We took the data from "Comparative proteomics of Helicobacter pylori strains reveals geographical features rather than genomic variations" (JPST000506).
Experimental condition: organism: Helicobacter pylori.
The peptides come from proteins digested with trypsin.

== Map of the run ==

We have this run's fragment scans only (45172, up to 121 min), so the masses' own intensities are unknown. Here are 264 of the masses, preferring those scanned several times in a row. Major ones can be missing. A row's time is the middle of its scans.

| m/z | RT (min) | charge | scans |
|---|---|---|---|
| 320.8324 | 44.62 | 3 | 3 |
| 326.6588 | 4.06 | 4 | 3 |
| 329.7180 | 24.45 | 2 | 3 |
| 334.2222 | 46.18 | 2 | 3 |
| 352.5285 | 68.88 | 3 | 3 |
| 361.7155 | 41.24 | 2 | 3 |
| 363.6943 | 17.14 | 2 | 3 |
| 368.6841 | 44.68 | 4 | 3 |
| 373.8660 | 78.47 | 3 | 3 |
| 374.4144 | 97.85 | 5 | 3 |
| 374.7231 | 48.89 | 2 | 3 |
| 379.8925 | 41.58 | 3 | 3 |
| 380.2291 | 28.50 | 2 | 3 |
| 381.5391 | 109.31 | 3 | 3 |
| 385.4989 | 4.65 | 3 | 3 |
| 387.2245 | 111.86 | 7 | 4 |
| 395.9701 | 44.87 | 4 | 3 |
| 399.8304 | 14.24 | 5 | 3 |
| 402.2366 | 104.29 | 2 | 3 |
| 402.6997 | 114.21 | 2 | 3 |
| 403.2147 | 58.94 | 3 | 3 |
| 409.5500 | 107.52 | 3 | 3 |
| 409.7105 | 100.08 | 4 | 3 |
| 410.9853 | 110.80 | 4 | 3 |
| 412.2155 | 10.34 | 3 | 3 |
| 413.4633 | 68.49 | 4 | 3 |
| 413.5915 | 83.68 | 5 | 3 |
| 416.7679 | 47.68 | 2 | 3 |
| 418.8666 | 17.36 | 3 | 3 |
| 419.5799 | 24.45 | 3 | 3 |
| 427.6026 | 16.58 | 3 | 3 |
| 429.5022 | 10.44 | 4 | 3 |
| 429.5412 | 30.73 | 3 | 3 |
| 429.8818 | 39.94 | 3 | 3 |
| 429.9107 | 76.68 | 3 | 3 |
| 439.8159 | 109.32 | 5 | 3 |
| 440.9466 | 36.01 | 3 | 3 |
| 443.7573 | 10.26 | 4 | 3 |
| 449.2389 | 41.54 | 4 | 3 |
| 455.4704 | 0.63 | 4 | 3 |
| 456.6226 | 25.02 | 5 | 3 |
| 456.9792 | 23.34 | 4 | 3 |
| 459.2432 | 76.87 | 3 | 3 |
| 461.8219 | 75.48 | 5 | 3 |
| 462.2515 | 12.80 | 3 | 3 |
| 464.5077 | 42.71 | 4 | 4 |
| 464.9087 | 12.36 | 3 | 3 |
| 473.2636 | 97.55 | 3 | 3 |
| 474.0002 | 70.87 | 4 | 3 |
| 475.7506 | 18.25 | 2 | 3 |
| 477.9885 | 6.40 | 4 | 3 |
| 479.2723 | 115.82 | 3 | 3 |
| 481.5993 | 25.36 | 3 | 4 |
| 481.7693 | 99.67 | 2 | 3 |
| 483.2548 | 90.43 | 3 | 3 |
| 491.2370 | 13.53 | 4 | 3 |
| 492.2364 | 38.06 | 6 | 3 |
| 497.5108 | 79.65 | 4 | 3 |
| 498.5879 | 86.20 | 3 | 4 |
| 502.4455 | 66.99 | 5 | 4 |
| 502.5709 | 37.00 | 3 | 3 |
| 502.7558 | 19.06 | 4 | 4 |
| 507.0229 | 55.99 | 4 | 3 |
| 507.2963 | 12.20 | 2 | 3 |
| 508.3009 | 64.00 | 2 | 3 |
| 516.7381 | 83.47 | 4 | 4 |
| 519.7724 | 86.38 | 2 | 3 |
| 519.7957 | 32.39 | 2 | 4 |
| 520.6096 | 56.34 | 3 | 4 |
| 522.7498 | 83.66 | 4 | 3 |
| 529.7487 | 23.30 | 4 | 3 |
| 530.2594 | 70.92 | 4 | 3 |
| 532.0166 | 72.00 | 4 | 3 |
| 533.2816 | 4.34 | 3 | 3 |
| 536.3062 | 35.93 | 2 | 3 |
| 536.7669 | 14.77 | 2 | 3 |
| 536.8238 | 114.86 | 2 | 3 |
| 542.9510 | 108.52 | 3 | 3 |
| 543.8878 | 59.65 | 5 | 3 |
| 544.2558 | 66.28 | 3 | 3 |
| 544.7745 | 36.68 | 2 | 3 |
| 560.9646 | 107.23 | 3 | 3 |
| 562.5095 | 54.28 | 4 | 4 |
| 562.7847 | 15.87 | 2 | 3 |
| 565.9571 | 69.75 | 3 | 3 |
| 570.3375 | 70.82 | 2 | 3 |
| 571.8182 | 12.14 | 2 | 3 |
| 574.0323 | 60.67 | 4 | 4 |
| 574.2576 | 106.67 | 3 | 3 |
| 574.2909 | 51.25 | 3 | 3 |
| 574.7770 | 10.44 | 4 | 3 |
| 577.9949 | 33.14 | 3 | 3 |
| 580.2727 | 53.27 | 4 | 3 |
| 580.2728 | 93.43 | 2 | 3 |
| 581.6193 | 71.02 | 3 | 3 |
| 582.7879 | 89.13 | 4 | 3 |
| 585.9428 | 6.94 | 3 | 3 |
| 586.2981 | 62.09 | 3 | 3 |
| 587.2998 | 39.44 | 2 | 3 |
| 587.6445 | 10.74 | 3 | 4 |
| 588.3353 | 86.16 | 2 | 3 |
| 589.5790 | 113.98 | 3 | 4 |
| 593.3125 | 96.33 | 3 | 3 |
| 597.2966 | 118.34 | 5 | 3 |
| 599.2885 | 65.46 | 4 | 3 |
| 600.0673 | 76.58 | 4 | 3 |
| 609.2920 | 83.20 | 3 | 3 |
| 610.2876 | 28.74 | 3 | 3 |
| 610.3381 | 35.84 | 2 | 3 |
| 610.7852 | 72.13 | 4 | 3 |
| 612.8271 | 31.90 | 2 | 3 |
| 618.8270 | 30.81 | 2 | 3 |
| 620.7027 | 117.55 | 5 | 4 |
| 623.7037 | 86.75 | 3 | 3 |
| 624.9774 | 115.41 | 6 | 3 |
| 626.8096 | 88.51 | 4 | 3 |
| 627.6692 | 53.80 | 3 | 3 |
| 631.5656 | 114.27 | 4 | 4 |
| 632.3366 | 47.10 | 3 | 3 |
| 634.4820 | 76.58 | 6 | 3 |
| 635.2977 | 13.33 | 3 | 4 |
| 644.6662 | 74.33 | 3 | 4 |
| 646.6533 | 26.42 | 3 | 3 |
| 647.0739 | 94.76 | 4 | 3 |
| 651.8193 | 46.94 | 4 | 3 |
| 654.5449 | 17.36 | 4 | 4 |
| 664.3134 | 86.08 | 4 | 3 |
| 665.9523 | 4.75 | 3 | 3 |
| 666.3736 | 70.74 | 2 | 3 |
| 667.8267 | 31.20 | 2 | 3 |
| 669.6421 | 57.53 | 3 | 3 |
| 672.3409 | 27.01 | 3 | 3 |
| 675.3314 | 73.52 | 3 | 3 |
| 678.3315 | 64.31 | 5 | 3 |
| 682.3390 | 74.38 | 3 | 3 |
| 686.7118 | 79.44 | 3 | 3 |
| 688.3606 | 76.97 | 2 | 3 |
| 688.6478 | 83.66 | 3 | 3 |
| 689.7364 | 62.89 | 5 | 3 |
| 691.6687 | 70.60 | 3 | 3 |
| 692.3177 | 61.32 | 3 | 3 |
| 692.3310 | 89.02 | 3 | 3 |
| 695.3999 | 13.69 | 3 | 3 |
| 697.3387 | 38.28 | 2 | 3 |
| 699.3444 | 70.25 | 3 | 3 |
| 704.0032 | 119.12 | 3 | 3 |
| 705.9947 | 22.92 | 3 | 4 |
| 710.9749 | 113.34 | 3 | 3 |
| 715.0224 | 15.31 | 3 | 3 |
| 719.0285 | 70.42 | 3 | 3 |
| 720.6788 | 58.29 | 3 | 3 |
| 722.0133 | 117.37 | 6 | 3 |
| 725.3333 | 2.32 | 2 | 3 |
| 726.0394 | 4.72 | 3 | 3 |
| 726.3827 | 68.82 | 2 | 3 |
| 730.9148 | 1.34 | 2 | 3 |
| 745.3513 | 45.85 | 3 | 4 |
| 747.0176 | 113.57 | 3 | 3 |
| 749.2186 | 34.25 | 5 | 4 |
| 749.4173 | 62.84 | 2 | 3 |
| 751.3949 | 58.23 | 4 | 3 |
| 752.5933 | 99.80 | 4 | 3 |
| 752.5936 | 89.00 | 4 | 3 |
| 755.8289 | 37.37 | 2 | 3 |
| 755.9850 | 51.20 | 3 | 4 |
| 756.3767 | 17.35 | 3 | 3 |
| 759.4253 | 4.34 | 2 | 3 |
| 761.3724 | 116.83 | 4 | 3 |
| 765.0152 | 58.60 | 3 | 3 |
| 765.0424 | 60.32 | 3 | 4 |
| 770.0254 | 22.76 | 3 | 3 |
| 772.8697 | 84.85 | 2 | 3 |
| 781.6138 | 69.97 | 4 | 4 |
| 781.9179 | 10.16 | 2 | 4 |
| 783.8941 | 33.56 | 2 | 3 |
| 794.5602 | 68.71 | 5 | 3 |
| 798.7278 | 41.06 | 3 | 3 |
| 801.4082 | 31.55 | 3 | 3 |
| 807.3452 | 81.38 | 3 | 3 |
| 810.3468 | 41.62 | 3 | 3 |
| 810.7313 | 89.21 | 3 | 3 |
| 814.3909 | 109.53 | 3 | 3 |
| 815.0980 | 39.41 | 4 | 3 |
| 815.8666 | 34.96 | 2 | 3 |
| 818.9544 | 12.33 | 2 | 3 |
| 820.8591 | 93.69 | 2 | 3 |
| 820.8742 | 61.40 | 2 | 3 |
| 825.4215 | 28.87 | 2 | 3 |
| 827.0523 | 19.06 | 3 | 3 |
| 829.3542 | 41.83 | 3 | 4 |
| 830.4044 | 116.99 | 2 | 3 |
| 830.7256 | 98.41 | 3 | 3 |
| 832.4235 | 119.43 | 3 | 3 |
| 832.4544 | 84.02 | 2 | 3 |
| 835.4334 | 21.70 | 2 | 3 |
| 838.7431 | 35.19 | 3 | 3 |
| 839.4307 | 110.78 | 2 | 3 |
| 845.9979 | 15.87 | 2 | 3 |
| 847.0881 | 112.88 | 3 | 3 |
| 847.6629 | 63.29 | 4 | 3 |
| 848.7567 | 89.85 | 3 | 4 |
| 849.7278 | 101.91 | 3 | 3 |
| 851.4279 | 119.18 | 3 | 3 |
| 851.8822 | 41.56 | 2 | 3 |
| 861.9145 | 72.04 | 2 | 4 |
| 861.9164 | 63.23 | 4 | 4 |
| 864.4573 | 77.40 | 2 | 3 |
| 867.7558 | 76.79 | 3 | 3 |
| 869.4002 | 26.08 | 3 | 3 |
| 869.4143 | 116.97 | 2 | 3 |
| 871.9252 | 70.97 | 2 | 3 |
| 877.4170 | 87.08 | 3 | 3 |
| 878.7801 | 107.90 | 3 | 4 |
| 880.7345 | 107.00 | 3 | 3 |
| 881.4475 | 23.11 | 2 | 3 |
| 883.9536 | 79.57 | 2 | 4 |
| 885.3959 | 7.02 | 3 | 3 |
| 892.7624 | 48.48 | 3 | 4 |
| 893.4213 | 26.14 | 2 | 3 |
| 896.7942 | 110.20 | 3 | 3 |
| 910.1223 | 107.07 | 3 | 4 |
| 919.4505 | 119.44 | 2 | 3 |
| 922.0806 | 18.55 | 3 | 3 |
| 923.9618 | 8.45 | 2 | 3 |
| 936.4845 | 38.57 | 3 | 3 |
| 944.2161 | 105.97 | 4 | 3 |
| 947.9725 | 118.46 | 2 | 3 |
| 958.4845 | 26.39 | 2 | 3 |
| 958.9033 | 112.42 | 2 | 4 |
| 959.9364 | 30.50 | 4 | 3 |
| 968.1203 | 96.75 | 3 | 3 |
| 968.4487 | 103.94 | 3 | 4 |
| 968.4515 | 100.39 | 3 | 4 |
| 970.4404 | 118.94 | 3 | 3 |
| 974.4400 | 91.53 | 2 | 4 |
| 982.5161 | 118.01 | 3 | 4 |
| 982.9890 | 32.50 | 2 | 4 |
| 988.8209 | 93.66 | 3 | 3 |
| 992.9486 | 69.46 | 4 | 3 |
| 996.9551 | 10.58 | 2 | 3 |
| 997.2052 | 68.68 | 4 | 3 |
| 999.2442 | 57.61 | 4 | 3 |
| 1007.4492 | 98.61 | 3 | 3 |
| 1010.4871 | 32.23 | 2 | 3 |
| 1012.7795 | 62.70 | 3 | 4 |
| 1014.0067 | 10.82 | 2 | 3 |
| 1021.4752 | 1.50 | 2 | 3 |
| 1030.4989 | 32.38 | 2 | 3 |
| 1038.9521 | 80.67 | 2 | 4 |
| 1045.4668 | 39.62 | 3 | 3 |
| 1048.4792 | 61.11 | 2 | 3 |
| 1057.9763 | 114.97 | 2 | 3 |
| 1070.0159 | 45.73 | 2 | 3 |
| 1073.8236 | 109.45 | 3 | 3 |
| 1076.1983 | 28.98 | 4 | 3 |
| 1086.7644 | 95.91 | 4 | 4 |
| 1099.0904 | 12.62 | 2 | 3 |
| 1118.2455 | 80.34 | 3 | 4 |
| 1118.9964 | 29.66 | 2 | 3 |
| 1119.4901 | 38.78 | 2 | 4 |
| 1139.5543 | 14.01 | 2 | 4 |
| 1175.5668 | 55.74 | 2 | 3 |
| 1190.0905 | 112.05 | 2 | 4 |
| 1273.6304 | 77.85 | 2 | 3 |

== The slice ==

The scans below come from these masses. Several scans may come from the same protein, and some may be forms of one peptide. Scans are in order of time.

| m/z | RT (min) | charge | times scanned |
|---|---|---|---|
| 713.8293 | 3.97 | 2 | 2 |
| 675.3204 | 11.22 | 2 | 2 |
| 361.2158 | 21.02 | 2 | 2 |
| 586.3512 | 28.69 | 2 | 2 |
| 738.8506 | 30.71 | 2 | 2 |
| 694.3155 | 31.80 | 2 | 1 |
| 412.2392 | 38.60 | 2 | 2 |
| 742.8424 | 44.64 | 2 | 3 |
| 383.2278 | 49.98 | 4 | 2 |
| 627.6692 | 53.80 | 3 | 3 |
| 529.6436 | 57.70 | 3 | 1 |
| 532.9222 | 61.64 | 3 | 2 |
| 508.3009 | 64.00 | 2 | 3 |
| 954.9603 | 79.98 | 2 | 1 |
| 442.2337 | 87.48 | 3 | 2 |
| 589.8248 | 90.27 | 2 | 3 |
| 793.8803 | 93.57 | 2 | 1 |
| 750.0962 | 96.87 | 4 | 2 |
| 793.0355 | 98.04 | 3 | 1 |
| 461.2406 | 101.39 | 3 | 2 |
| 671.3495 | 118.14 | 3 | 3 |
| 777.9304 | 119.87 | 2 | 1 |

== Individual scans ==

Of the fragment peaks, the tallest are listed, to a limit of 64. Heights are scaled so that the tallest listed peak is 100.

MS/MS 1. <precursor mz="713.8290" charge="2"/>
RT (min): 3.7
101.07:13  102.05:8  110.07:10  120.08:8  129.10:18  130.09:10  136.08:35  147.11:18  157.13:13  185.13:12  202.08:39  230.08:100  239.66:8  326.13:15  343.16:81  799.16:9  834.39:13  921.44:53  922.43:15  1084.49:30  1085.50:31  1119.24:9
Peak annotations: 101.07 -> imm. Q, 102.05 -> imm. E, 129.10 -> y1-H2O, 130.09 -> y1-NH3, 136.08 -> imm. Y, 147.11 -> y1, 202.08 -> a2, 230.08 -> b2, 326.13 -> b3-NH3, 343.16 -> b3, 834.39 -> y7, 921.44 -> y8, 1084.49 -> y9, 1085.50 -> y9 iso1
Proposed peptide: NDLYSMQAEEVK (0.90)
Protein: a variant or close relative of Trigger factor (tig, P56420)

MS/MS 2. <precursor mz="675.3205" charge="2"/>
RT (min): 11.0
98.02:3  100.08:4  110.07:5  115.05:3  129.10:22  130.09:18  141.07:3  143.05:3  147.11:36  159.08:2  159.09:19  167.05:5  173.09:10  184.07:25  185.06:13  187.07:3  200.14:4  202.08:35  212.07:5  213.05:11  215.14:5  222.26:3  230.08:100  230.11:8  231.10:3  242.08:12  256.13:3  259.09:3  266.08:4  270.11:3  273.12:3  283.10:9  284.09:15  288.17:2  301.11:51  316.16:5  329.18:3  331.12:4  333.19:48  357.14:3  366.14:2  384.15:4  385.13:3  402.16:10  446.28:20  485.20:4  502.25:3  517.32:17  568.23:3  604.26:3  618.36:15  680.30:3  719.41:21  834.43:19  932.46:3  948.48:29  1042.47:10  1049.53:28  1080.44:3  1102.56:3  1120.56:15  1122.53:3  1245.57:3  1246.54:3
Peak annotations: 129.10 -> y1-H2O, 130.09 -> y1-NH3, 147.11 -> y1, 159.08 -> internal-DA-CO, 159.09 -> imm. W, 173.09 -> internal-AT, 187.07 -> internal-DA, 202.08 -> a2, 212.07 -> b2-H2O, 213.05 -> b2-NH3, 230.08 -> b2, 273.12 -> a3, 283.10 -> b3-H2O, 284.09 -> b3-NH3, 301.11 -> b3, 316.16 -> y2-NH3, 331.12 -> internal-TND, 333.19 -> y2, 384.15 -> b4-H2O, 385.13 -> b4-NH3, 402.16 -> b4, 446.28 -> y3, 517.32 -> y4, 618.36 -> y5, 719.41 -> y6, 834.43 -> y7, 948.48 -> y8, 1049.53 -> y9, 1102.56 -> y10-H2O, 1120.56 -> y10
Proposed peptide: NDATNDTTALWK (0.99)
Protein: Catalase-related peroxidase (F7218_07725, A0A7K1P2E8)

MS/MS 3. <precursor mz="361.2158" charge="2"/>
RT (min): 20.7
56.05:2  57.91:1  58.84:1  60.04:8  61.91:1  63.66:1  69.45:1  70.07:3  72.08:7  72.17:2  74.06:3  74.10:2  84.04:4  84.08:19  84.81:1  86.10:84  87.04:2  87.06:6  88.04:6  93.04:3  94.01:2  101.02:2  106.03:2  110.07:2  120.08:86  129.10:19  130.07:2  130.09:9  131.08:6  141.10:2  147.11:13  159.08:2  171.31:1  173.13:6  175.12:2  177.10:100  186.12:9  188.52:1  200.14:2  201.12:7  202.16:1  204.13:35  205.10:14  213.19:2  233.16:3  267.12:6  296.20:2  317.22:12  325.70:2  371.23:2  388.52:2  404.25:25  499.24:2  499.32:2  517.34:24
Peak annotations: 60.04 -> imm. S, 84.08 -> imm. K-NH3, 86.10 -> imm. L/I, 120.08 -> imm. F, 129.10 -> y1-H2O, 130.09 -> y1-NH3, 147.11 -> y1, 173.13 -> internal-LS-CO, 177.10 -> a2, 186.12 -> y2-H2O, 201.12 -> internal-LS, 204.13 -> y2, 205.10 -> b2, 317.22 -> y3, 371.23 -> internal-LSIG, 404.25 -> y4, 517.34 -> y5
Proposed peptide: GFLSIGK (0.99)
Protein: Protein jag (F7209_02775, A0ABD6HRX0)

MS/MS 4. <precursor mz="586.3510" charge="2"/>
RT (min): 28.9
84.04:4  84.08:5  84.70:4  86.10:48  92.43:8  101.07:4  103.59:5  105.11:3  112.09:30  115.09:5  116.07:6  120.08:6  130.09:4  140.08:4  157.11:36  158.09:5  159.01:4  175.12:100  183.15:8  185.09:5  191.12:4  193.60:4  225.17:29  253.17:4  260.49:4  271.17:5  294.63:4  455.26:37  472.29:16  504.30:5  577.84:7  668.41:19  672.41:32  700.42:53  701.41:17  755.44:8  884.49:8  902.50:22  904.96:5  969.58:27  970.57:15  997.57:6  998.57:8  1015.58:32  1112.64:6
Peak annotations: 86.10 -> imm. L/I, 112.09 -> imm. R-NH3, 120.08 -> imm. F, 157.11 -> y1-H2O, 158.09 -> y1-NH3, 175.12 -> y1, 185.09 -> internal-SP, 253.17 -> b2-NH3, 271.17 -> y2-NH3, 455.26 -> y4-NH3, 472.29 -> y4, 504.30 -> b4, 577.84 -> precursor-NH3^2, 668.41 -> y6, 672.41 -> a6, 700.42 -> b6, 701.41 -> b6 iso1, 755.44 -> y7, 884.49 -> b8, 902.50 -> y8, 969.58 -> a9, 970.57 -> a9 iso1, 997.57 -> b9, 998.57 -> y9-NH3, 1015.58 -> y9
Proposed peptide: RLFSPVPSLR (0.99)
Protein: a variant or close relative of Acyl-[acyl-carrier-protein]--UDP-N-acetylglucosamine O-acyltransferase (lpxA, O25927)

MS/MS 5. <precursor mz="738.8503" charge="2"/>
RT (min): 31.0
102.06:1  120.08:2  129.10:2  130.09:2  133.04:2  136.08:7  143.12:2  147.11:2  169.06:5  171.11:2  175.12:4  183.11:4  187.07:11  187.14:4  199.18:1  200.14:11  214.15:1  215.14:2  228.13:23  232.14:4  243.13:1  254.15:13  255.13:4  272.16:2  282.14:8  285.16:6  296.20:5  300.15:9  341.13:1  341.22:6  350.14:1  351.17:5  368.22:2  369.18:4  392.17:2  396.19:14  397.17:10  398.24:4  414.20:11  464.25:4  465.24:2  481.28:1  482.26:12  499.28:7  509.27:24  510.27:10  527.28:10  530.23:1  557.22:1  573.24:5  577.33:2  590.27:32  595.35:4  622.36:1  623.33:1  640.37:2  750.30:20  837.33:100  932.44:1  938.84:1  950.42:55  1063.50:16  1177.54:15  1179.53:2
Peak annotations: 102.06 -> a1, 133.04 -> imm. C(cam), 143.12 -> internal-GI-CO, 169.06 -> b2-H2O, 171.11 -> internal-GI, 175.12 -> y1, 187.07 -> b2, 200.14 -> internal-IN-CO, 228.13 -> internal-IN, 232.14 -> y2, 272.16 -> a3, 282.14 -> b3-H2O, 285.16 -> internal-GIN, 300.15 -> b3, 341.22 -> internal-INL, 392.17 -> y3, 396.19 -> b4-H2O, 397.17 -> b4-NH3, 398.24 -> internal-GINL, 414.20 -> b4, 499.28 -> a5, 509.27 -> b5-H2O, 527.28 -> b5, 573.24 -> y5-NH3, 590.27 -> y5, 622.36 -> b6-H2O, 640.37 -> b6, 750.30 -> y6, 837.33 -> y7, 950.42 -> y8, 1063.50 -> y9, 1177.54 -> y10
Proposed peptide: EGINLISC[Carbamidomethyl]PTC[Carbamidomethyl]GR (0.99)
Protein: a variant or close relative of 4-hydroxy-3-methylbut-2-en-1-yl diphosphate synthase (flavodoxin) (ispG, O25342)

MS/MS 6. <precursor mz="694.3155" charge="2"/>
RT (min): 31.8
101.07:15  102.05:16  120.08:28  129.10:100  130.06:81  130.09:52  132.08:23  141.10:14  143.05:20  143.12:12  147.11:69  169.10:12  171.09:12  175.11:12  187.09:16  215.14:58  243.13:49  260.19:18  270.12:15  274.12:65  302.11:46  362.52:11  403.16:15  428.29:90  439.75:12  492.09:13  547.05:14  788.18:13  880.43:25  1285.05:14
Peak annotations: -
Proposed peptide: no confident match

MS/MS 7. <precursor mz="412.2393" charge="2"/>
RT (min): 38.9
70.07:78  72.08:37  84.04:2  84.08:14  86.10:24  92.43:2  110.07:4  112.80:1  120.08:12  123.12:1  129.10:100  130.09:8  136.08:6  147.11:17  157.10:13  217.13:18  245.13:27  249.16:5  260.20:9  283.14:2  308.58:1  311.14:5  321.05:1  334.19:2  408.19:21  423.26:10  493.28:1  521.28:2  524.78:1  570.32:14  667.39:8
Peak annotations: 70.07 -> imm. P, 72.08 -> imm. V, 84.08 -> imm. K-NH3, 86.10 -> imm. L/I, 120.08 -> imm. F, 129.10 -> a2, 130.09 -> y1-NH3, 136.08 -> imm. Y, 147.11 -> y1, 157.10 -> b2, 217.13 -> internal-PF-CO, 245.13 -> internal-PF, 260.20 -> y2, 283.14 -> internal-FY-CO, 311.14 -> internal-FY, 334.19 -> y5^2, 408.19 -> internal-PFY, 423.26 -> y3, 521.28 -> internal-PFYL, 570.32 -> y4, 667.39 -> y5
Proposed peptide: GVPFYLK (0.45) or GVPFYIK (0.45)
I/L variants: identical fragment masses.
Protein: Glucose-6-phosphate 1-dehydrogenase (zwf, Q9ZKB2)

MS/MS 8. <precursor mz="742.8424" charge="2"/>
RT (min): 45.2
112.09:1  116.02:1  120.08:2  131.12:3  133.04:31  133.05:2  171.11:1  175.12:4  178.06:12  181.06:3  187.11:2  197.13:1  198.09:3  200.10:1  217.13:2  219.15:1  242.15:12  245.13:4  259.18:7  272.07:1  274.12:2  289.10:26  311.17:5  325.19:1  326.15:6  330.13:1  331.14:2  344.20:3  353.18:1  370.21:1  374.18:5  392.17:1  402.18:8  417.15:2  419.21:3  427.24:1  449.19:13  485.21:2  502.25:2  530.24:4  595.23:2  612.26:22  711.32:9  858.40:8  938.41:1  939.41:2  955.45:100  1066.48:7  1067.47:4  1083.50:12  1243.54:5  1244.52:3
Peak annotations: 120.08 -> imm. F, 530.24 -> b5, 938.41 -> y8-NH3, 939.41 -> y8-NH3 iso1, 955.45 -> y8, 1066.48 -> y9-NH3, 1083.50 -> y9
Proposed peptide: DAQSQAYANFNQK (0.60)
Protein: Uncharacterized protein (A0A3G1LWV5), if the peptide is right

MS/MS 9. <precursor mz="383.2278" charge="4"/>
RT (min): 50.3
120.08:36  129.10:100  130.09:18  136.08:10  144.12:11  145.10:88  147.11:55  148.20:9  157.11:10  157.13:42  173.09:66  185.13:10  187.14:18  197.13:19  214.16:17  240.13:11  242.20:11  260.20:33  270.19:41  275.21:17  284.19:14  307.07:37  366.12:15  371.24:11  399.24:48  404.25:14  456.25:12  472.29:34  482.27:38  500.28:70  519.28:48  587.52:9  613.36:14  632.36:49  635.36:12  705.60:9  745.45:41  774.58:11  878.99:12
Peak annotations: 129.10 -> y1-H2O, 130.09 -> y1-NH3, 145.10 -> internal-TA-CO, 147.11 -> y1, 157.13 -> internal-AL-CO, 173.09 -> internal-TA, 185.13 -> internal-AL, 242.20 -> a2, 270.19 -> b2, 275.21 -> y2, 371.24 -> a3, 399.24 -> b3, 404.25 -> y3, 472.29 -> a4, 482.27 -> b4-H2O, 500.28 -> b4, 519.28 -> y4, 613.36 -> b5, 632.36 -> y5, 745.45 -> y6
Proposed peptide: RIETITALLDEKK (0.99)
Protein: Ribosomal silencing factor RsfS (rsfS, O25960)

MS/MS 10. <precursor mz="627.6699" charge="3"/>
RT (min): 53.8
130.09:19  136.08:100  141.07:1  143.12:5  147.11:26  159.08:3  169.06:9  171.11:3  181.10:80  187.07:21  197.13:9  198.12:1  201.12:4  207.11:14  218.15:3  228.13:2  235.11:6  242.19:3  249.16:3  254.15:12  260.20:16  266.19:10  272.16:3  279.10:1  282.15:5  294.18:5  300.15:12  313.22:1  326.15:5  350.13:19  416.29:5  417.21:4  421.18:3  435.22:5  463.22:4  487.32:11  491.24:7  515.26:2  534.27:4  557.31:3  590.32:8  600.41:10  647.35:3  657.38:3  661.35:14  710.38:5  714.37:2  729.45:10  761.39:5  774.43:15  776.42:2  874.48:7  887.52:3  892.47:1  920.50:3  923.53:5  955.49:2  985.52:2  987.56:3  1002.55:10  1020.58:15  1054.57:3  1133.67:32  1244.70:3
Peak annotations: 130.09 -> y1-NH3, 136.08 -> imm. Y, 143.12 -> internal-GI-CO, 147.11 -> y1, 159.08 -> a2, 169.06 -> b2-H2O, 171.11 -> internal-GI, 187.07 -> b2, 228.13 -> internal-AGV, 242.19 -> y2-H2O, 260.20 -> y2, 272.16 -> a3, 282.15 -> b3-H2O, 300.15 -> b3, 416.29 -> y4, 421.18 -> internal-PGHE, 435.22 -> a4, 463.22 -> b4, 487.32 -> y5, 534.27 -> internal-PGHEI, 600.41 -> y6, 729.45 -> y7, 923.53 -> y9, 1020.58 -> y10, 1133.67 -> y11
Proposed peptide: EGIYPM[Carbamidomethyl]IPGHEIAGVIK (0.75)
Protein: NAD(P)-dependent alcohol dehydrogenase (HK440_06145, A0AAE7DUW1), if the peptide is right

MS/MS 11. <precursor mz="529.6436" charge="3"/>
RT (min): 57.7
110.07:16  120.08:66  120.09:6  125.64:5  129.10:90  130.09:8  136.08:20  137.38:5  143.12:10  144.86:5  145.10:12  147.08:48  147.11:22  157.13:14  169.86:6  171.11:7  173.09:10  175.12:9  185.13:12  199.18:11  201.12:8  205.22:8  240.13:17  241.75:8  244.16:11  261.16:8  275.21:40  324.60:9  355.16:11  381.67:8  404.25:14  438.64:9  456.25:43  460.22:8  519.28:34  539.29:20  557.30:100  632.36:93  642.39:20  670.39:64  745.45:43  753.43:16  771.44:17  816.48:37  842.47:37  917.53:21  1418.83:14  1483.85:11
Against scan 9, the neutral mass is about 57.03 Da heavier. The peaks in common include scan 9's y1, y2, y3, y4, y5 and y6. Moved by the same mass: that scan's b3 to 456.25, b4 to 557.30, b5 to 670.39.
Peak annotations: 129.10 -> y1-H2O, 130.09 -> y1-NH3, 145.10 -> internal-TA-CO, 147.11 -> y1, 157.13 -> internal-AL-CO, 173.09 -> internal-TA, 185.13 -> internal-AL, 275.21 -> y2, 404.25 -> y3, 456.25 -> b3, 519.28 -> y4, 539.29 -> b4-H2O, 557.30 -> b4, 632.36 -> y5, 642.39 -> a5, 670.39 -> b5, 745.45 -> y6, 753.43 -> b6-H2O, 771.44 -> b6, 816.48 -> y7, 842.47 -> b7, 917.53 -> y8
Proposed peptide: [Carbamidomethyl]-RIETITALLDEKK (0.65) or RIE[Carbamidomethyl]TITALLDEKK (0.10)
Positional isomers that this scan does not fully resolve.
Protein: Ribosomal silencing factor RsfS (rsfS, O25960), if the peptide is right

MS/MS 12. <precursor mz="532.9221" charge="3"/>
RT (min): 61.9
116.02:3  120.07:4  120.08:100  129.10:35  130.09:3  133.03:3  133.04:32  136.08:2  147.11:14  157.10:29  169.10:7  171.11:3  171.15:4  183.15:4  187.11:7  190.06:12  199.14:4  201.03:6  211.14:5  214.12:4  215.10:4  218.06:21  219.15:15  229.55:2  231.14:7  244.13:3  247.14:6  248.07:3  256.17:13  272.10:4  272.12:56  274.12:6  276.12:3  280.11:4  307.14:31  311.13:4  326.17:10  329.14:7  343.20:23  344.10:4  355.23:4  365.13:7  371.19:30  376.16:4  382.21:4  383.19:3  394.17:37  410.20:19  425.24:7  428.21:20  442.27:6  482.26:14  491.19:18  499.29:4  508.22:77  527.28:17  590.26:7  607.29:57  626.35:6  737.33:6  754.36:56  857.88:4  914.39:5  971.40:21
Peak annotations: 120.08 -> imm. F, 129.10 -> a2, 130.09 -> y1-NH3, 133.04 -> imm. C(cam), 147.11 -> y1, 157.10 -> b2, 171.15 -> internal-VV-CO, 187.11 -> internal-DV-CO, 190.06 -> internal-GC[Carbamidomethyl]-CO, 199.14 -> internal-VV, 214.12 -> internal-VN, 215.10 -> internal-DV, 218.06 -> internal-GC[Carbamidomethyl], 219.15 -> internal-FV-CO, 244.13 -> a3, 247.14 -> internal-FV, 248.07 -> internal-SC[Carbamidomethyl], 256.17 -> internal-VVG, 272.12 -> b3, 307.14 -> y2, 343.20 -> a4, 355.23 -> internal-VVGV, 365.13 -> internal-GC[Carbamidomethyl]F, 371.19 -> b4, 376.16 -> y3-H2O, 394.17 -> y3, 491.19 -> y4-NH3, 499.29 -> a6, 508.22 -> y4, 527.28 -> b6, 590.26 -> y5-NH3, 607.29 -> y5, 626.35 -> b7, 737.33 -> y6-NH3, 754.36 -> y6, 914.39 -> y7, 971.40 -> y8
Proposed peptide: VGDVVGVGC[Carbamidomethyl]FVNSC[Carbamidomethyl]K (0.99)
Protein: NAD(P)-dependent alcohol dehydrogenase (HK440_06145, A0AAE7DUW1)

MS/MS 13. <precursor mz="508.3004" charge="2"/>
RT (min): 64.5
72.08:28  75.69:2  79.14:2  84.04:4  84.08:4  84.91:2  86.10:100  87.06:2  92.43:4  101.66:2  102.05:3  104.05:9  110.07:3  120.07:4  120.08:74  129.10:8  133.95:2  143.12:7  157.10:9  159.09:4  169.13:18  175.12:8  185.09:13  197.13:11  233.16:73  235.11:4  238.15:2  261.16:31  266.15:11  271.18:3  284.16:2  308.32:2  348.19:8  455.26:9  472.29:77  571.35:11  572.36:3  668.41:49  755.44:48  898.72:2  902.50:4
Compared with scan 4, this peptide measures about 156.10 Da lighter. Recurring here: scan 4's y1, y4, y6, y7 and y8. Shifted by that mass: that scan's b4 to 348.19 (b3 here).
Peak annotations: 72.08 -> imm. V, 86.10 -> imm. L/I, 120.08 -> imm. F, 157.10 -> internal-SP-CO, 169.13 -> internal-PV-CO, 175.12 -> y1, 185.09 -> internal-SP, 197.13 -> internal-PV, 233.16 -> a2, 235.11 -> internal-FS, 261.16 -> b2, 266.15 -> internal-SPV-H2O, 271.18 -> y2-NH3, 284.16 -> internal-SPV, 348.19 -> b3, 455.26 -> y4-NH3, 472.29 -> y4, 571.35 -> y5, 572.36 -> y5 iso1, 668.41 -> y6, 755.44 -> y7, 902.50 -> y8
Proposed peptide: LFSPVPSLR (0.99)
Protein: a variant or close relative of Acyl-[acyl-carrier-protein]--UDP-N-acetylglucosamine O-acyltransferase (lpxA, O25927)

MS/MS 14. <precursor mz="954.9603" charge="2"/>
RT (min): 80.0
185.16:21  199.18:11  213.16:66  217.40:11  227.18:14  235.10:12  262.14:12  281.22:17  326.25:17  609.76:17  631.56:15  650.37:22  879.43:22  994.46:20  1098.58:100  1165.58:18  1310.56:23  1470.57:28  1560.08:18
Peak annotations: 185.16 -> a2, 199.18 -> internal-II-CO, 213.16 -> b2, 227.18 -> internal-II, 235.10 -> internal-YA, 326.25 -> b3, 650.37 -> y6, 879.43 -> y9, 994.46 -> y10, 1310.56 -> y14, 1470.57 -> y15
Proposed peptide: VIILC[Carbamidomethyl]GSGDN[Deamidated]GGDGYALAR (0.85)
Protein: Bifunctional NAD(P)H-hydrate repair enzyme Nnr (nnr, P56176)

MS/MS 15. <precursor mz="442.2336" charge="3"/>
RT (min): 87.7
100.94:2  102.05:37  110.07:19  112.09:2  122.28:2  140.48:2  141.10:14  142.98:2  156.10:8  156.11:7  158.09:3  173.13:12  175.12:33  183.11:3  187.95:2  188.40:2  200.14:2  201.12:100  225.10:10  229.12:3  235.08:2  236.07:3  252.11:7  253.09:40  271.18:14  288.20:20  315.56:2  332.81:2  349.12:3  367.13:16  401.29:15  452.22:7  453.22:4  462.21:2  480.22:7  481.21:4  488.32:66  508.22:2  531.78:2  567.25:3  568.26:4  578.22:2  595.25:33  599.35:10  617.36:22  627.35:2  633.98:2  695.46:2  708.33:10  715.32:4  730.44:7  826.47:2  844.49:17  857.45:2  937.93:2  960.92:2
Peak annotations: 102.05 -> imm. E, 110.07 -> imm. H, 112.09 -> imm. R-NH3, 158.09 -> y1-NH3, 175.12 -> y1, 201.12 -> a2, 225.10 -> internal-DH-CO, 229.12 -> b2, 252.11 -> internal-HN, 253.09 -> internal-DH, 271.18 -> y2-NH3, 288.20 -> y2, 367.13 -> internal-DHN, 401.29 -> y3, 480.22 -> internal-IDHN, 481.21 -> b4, 488.32 -> y4, 567.25 -> a5, 578.22 -> b5-NH3, 595.25 -> b5, 599.35 -> y5-H2O, 617.36 -> y5, 708.33 -> b6, 730.44 -> y6, 826.47 -> y7-H2O, 844.49 -> y7
Proposed peptide: DIDHNIESIIR (0.99)
Protein: Formamidase (amiF, Q9ZJY8)

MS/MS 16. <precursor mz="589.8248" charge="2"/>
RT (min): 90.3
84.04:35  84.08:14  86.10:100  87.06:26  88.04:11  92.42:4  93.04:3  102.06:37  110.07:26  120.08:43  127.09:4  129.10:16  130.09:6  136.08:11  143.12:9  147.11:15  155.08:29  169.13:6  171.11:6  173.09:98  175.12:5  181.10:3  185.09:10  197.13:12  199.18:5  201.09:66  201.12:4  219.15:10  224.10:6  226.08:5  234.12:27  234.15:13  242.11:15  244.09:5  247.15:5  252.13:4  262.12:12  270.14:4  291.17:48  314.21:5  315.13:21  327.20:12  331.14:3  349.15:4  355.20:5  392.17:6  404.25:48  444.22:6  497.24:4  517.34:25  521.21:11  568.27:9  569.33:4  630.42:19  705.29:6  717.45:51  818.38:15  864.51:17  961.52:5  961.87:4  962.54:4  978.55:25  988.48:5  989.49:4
Peak annotations: 84.04 -> imm. E-H2O, 84.08 -> imm. K-NH3, 86.10 -> imm. L/I, 87.06 -> imm. N, 102.06 -> imm. E, 120.08 -> imm. F, 129.10 -> y1-H2O, 130.09 -> y1-NH3, 143.12 -> internal-LG-CO, 147.11 -> y1, 171.11 -> internal-LG, 173.09 -> a2, 201.09 -> b2, 201.12 -> internal-SL, 226.08 -> internal-EN-H2O, 234.12 -> internal-NF-CO, 234.15 -> y2, 244.09 -> internal-EN, 262.12 -> internal-NF, 291.17 -> y3, 314.21 -> internal-SLI, 315.13 -> b3, 331.14 -> internal-NFS-H2O, 349.15 -> internal-NFS, 404.25 -> y4, 517.34 -> y5, 630.42 -> y6, 717.45 -> y7, 864.51 -> y8, 961.52 -> y9-NH3, 962.54 -> y9-NH3 iso1, 978.55 -> y9
Proposed peptide: AENFSLILGSK (0.99)
Protein: a variant or close relative of Trigger factor (tig, P56420)

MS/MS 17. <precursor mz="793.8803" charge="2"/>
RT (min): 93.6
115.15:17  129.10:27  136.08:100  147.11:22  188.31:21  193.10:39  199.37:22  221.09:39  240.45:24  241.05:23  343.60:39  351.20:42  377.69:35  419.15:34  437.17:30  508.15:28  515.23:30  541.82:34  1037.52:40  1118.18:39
Peak annotations: 129.10 -> y1-H2O, 136.08 -> imm. Y, 147.11 -> y1, 193.10 -> a2, 221.09 -> b2, 351.20 -> y3, 419.15 -> b4-H2O, 437.17 -> b4, 1037.52 -> y9
Proposed peptide: GYDTIQANEMIGFK (0.90)
Protein: GTP cyclohydrolase-2 (ribA, O08315)

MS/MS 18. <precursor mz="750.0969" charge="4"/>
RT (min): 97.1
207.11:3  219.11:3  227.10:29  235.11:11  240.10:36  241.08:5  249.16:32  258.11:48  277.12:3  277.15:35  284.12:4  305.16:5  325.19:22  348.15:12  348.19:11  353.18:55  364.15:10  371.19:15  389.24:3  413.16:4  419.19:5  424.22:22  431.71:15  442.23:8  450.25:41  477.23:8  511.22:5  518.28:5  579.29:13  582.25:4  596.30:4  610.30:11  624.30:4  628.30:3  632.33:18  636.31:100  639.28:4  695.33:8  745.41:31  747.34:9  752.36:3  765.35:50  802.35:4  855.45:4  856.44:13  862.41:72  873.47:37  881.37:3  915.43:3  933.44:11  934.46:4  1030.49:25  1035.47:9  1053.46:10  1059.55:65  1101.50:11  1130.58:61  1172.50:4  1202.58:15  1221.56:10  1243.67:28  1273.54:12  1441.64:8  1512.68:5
Peak annotations: 207.11 -> internal-YA-CO, 219.11 -> internal-FA, 227.10 -> internal-PE, 235.11 -> internal-YA, 240.10 -> internal-EGA-H2O, 249.16 -> a2, 258.11 -> internal-EGA, 277.12 -> internal-EF, 277.15 -> b2, 284.12 -> internal-PEG, 305.16 -> y2-NH3, 348.15 -> internal-AEF, 348.19 -> b3, 364.15 -> internal-YAE, 413.16 -> internal-PEGE, 419.19 -> internal-AEFA, 431.71 -> y8^2, 450.25 -> y4, 477.23 -> b4, 511.22 -> internal-YAEF, 579.29 -> y5, 596.30 -> a5, 624.30 -> b5, 636.31 -> y6, 747.34 -> y7-H2O, 752.36 -> b7, 765.35 -> y7, 862.41 -> y8, 915.43 -> b8, 933.44 -> y9, 934.46 -> y9 iso1, 1030.49 -> y10, 1202.58 -> y12
Proposed peptide: IYAEFAGYGESGDANHITAPAPEGEGAFR (0.99)
Protein: 3-oxoacyl-[acyl-carrier-protein] synthase 2 (RGC53_01355, A0AAW8XBK7)

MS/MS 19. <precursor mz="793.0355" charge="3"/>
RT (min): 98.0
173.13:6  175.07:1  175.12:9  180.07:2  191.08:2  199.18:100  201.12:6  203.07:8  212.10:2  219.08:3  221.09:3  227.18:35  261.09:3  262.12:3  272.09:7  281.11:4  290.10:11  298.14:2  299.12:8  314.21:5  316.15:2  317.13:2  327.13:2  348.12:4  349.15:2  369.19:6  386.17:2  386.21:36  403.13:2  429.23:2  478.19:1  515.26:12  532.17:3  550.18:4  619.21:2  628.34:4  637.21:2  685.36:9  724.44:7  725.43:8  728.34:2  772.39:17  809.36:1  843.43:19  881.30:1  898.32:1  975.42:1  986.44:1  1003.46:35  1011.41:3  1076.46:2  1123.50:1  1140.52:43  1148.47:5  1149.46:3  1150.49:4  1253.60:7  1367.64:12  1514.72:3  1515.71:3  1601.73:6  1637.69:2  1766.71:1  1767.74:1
Peak annotations: 173.13 -> internal-LS-CO, 175.07 -> internal-SD-CO, 175.12 -> y1, 191.08 -> internal-SM-CO, 199.18 -> a2, 201.12 -> internal-LS, 203.07 -> internal-SD, 212.10 -> internal-PN, 219.08 -> internal-SM, 227.18 -> b2, 261.09 -> internal-ME, 262.12 -> internal-FN, 272.09 -> internal-SDS-H2O, 290.10 -> internal-SDS, 298.14 -> internal-LSD-H2O, 314.21 -> b3, 316.15 -> internal-LSD, 348.12 -> internal-SME, 349.15 -> internal-SFN, 369.19 -> y3-NH3, 386.21 -> y3, 429.23 -> b4, 478.19 -> internal-ESFN, 515.26 -> y4, 628.34 -> y5, 685.36 -> y6, 772.39 -> y7, 843.43 -> y8, 986.44 -> y9-NH3, 1003.46 -> y9, 1123.50 -> y10-NH3, 1140.52 -> y10, 1253.60 -> y11, 1367.64 -> y12, 1514.72 -> y13, 1515.71 -> y13 iso1
Proposed peptide: LLSDSMESFNIHC[Carbamidomethyl]ASGIEPNR (0.99)
Protein: Fumarate hydratase class II (fumC, O25883)

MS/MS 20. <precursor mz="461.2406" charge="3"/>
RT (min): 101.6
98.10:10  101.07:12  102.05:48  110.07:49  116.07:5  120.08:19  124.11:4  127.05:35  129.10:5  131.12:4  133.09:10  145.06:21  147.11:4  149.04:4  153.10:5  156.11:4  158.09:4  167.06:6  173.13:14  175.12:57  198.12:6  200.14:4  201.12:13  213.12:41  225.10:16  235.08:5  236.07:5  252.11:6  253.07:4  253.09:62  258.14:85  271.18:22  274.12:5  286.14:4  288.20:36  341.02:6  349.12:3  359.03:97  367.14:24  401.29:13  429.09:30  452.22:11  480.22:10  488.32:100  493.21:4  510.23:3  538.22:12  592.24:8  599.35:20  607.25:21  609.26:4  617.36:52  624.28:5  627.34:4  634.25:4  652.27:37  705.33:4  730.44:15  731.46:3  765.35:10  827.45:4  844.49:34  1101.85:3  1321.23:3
Relative to scan 15, the neutral mass is about 57.02 Da heavier. The peaks in common include scan 15's y1, y2, y3, y4, y5, y6 and y7. Shifted by that mass: that scan's b2 to 286.14, b4 to 538.22, b5 to 652.27, b6 to 765.35.
Peak annotations: 102.05 -> imm. E, 110.07 -> imm. H, 145.06 -> a1, 158.09 -> y1-NH3, 173.13 -> internal-SI-CO, 175.12 -> y1, 201.12 -> internal-SI, 225.10 -> internal-DH-CO, 252.11 -> internal-HN, 253.09 -> internal-DH, 258.14 -> a2, 271.18 -> y2-NH3, 286.14 -> b2, 288.20 -> y2, 367.14 -> internal-DHN, 401.29 -> y3, 480.22 -> internal-IDHN, 488.32 -> y4, 510.23 -> a4, 538.22 -> b4, 599.35 -> y5-H2O, 617.36 -> y5, 624.28 -> a5, 634.25 -> b5-H2O, 652.27 -> b5, 730.44 -> y6, 731.46 -> y6 iso1, 765.35 -> b6, 827.45 -> y7-NH3, 844.49 -> y7
Proposed peptide: [Carbamidomethyl]-DIDHNIESIIR (0.70)
Protein: Formamidase (amiF, Q9ZJY8), if the peptide is right

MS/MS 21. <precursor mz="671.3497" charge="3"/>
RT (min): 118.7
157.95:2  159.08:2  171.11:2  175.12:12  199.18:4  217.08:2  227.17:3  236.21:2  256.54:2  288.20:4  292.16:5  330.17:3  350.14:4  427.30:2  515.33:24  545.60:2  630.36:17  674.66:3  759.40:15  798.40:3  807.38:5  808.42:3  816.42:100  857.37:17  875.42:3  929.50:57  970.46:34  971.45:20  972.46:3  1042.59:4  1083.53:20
Peak annotations: 171.11 -> internal-IG, 175.12 -> y1, 199.18 -> internal-LI-CO, 217.08 -> internal-SE, 227.17 -> internal-LI, 288.20 -> y2, 292.16 -> b2, 330.17 -> internal-SEL, 350.14 -> internal-GEY, 515.33 -> y4, 630.36 -> y5, 759.40 -> y6, 816.42 -> y7, 857.37 -> b7, 929.50 -> y8, 970.46 -> b8, 971.45 -> b8 iso1, 972.46 -> b8 iso2, 1042.59 -> y9, 1083.53 -> b9
Proposed peptide: YKGEYSELIIGEDNLIR (0.99)
Protein: Acyl-[acyl-carrier-protein]--UDP-N-acetylglucosamine O-acyltransferase (lpxA, O25927)

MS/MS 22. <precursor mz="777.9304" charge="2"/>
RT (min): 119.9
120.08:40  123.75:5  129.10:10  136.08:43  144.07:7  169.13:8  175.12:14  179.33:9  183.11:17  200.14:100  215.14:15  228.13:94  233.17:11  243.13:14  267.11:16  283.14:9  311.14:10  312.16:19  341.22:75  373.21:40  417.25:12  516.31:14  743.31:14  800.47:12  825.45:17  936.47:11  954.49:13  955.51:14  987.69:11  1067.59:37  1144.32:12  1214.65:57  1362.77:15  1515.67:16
Peak annotations: 120.08 -> imm. F, 129.10 -> y1-H2O, 200.14 -> a2, 215.14 -> internal-TI, 228.13 -> b2, 243.13 -> internal-LE, 341.22 -> b3, 373.21 -> y3, 825.45 -> y7, 936.47 -> y8-H2O, 954.49 -> y8, 1214.65 -> y10
Proposed peptide: NLLFLETIHTPEK (0.99)
Protein: Ribosome maturation factor RimM (rimM, A0A0B2E3E8)

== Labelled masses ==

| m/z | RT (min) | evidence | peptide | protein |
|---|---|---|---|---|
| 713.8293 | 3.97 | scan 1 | NDLYSMQAEEVK | a variant or close relative of tig |
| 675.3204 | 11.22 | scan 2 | NDATNDTTALWK | Catalase-related peroxidase (A0A7K1P2E8) |
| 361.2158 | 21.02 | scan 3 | GFLSIGK | Protein jag (A0ABD6HRX0) |
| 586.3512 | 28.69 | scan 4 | RLFSPVPSLR | a variant or close relative of lpxA |
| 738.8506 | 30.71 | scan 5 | EGINLISC[Carbamidomethyl]PTC[Carbamidomethyl]GR | a variant or close relative of ispG |
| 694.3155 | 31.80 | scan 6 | no label | - |
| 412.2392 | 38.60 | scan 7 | GVPFYLK (I or L uncertain) | zwf |
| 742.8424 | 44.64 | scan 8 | DAQSQAYANFNQK (uncertain) | Uncharacterized protein (A0A3G1LWV5), if the peptide is right |
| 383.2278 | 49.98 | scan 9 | RIETITALLDEKK | rsfS |
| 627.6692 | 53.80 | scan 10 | EGIYPM[Carbamidomethyl]IPGHEIAGVIK (uncertain) | NAD(P)-dependent alcohol dehydrogenase (A0AAE7DUW1), if the peptide is right |
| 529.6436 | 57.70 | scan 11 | [Carbamidomethyl]-RIETITALLDEKK (uncertain) | rsfS, if the peptide is right |
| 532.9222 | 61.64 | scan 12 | VGDVVGVGC[Carbamidomethyl]FVNSC[Carbamidomethyl]K | NAD(P)-dependent alcohol dehydrogenase (A0AAE7DUW1) |
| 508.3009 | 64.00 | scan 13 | LFSPVPSLR | a variant or close relative of lpxA |
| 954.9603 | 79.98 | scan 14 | VIILC[Carbamidomethyl]GSGDN[Deamidated]GGDGYALAR | nnr |
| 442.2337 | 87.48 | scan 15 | DIDHNIESIIR | amiF |
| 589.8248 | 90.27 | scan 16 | AENFSLILGSK | a variant or close relative of tig |
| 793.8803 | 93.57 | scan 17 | GYDTIQANEMIGFK | ribA |
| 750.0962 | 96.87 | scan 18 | IYAEFAGYGESGDANHITAPAPEGEGAFR | 3-oxoacyl-[acyl-carrier-protein] synthase 2 (A0AAW8XBK7) |
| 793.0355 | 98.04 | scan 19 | LLSDSMESFNIHC[Carbamidomethyl]ASGIEPNR | fumC |
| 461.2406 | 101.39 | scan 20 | [Carbamidomethyl]-DIDHNIESIIR (uncertain) | amiF, if the peptide is right |
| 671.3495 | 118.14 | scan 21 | YKGEYSELIIGEDNLIR | lpxA |
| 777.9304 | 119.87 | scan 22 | NLLFLETIHTPEK | rimM |

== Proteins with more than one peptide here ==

- Scans 1 and 16: 2 peptides of Trigger factor (tig, P56420) or of its close relatives.
- Scans 4, 13 and 21: 3 peptides of Acyl-[acyl-carrier-protein]--UDP-N-acetylglucosamine O-acyltransferase (lpxA, O25927) or of its close relatives.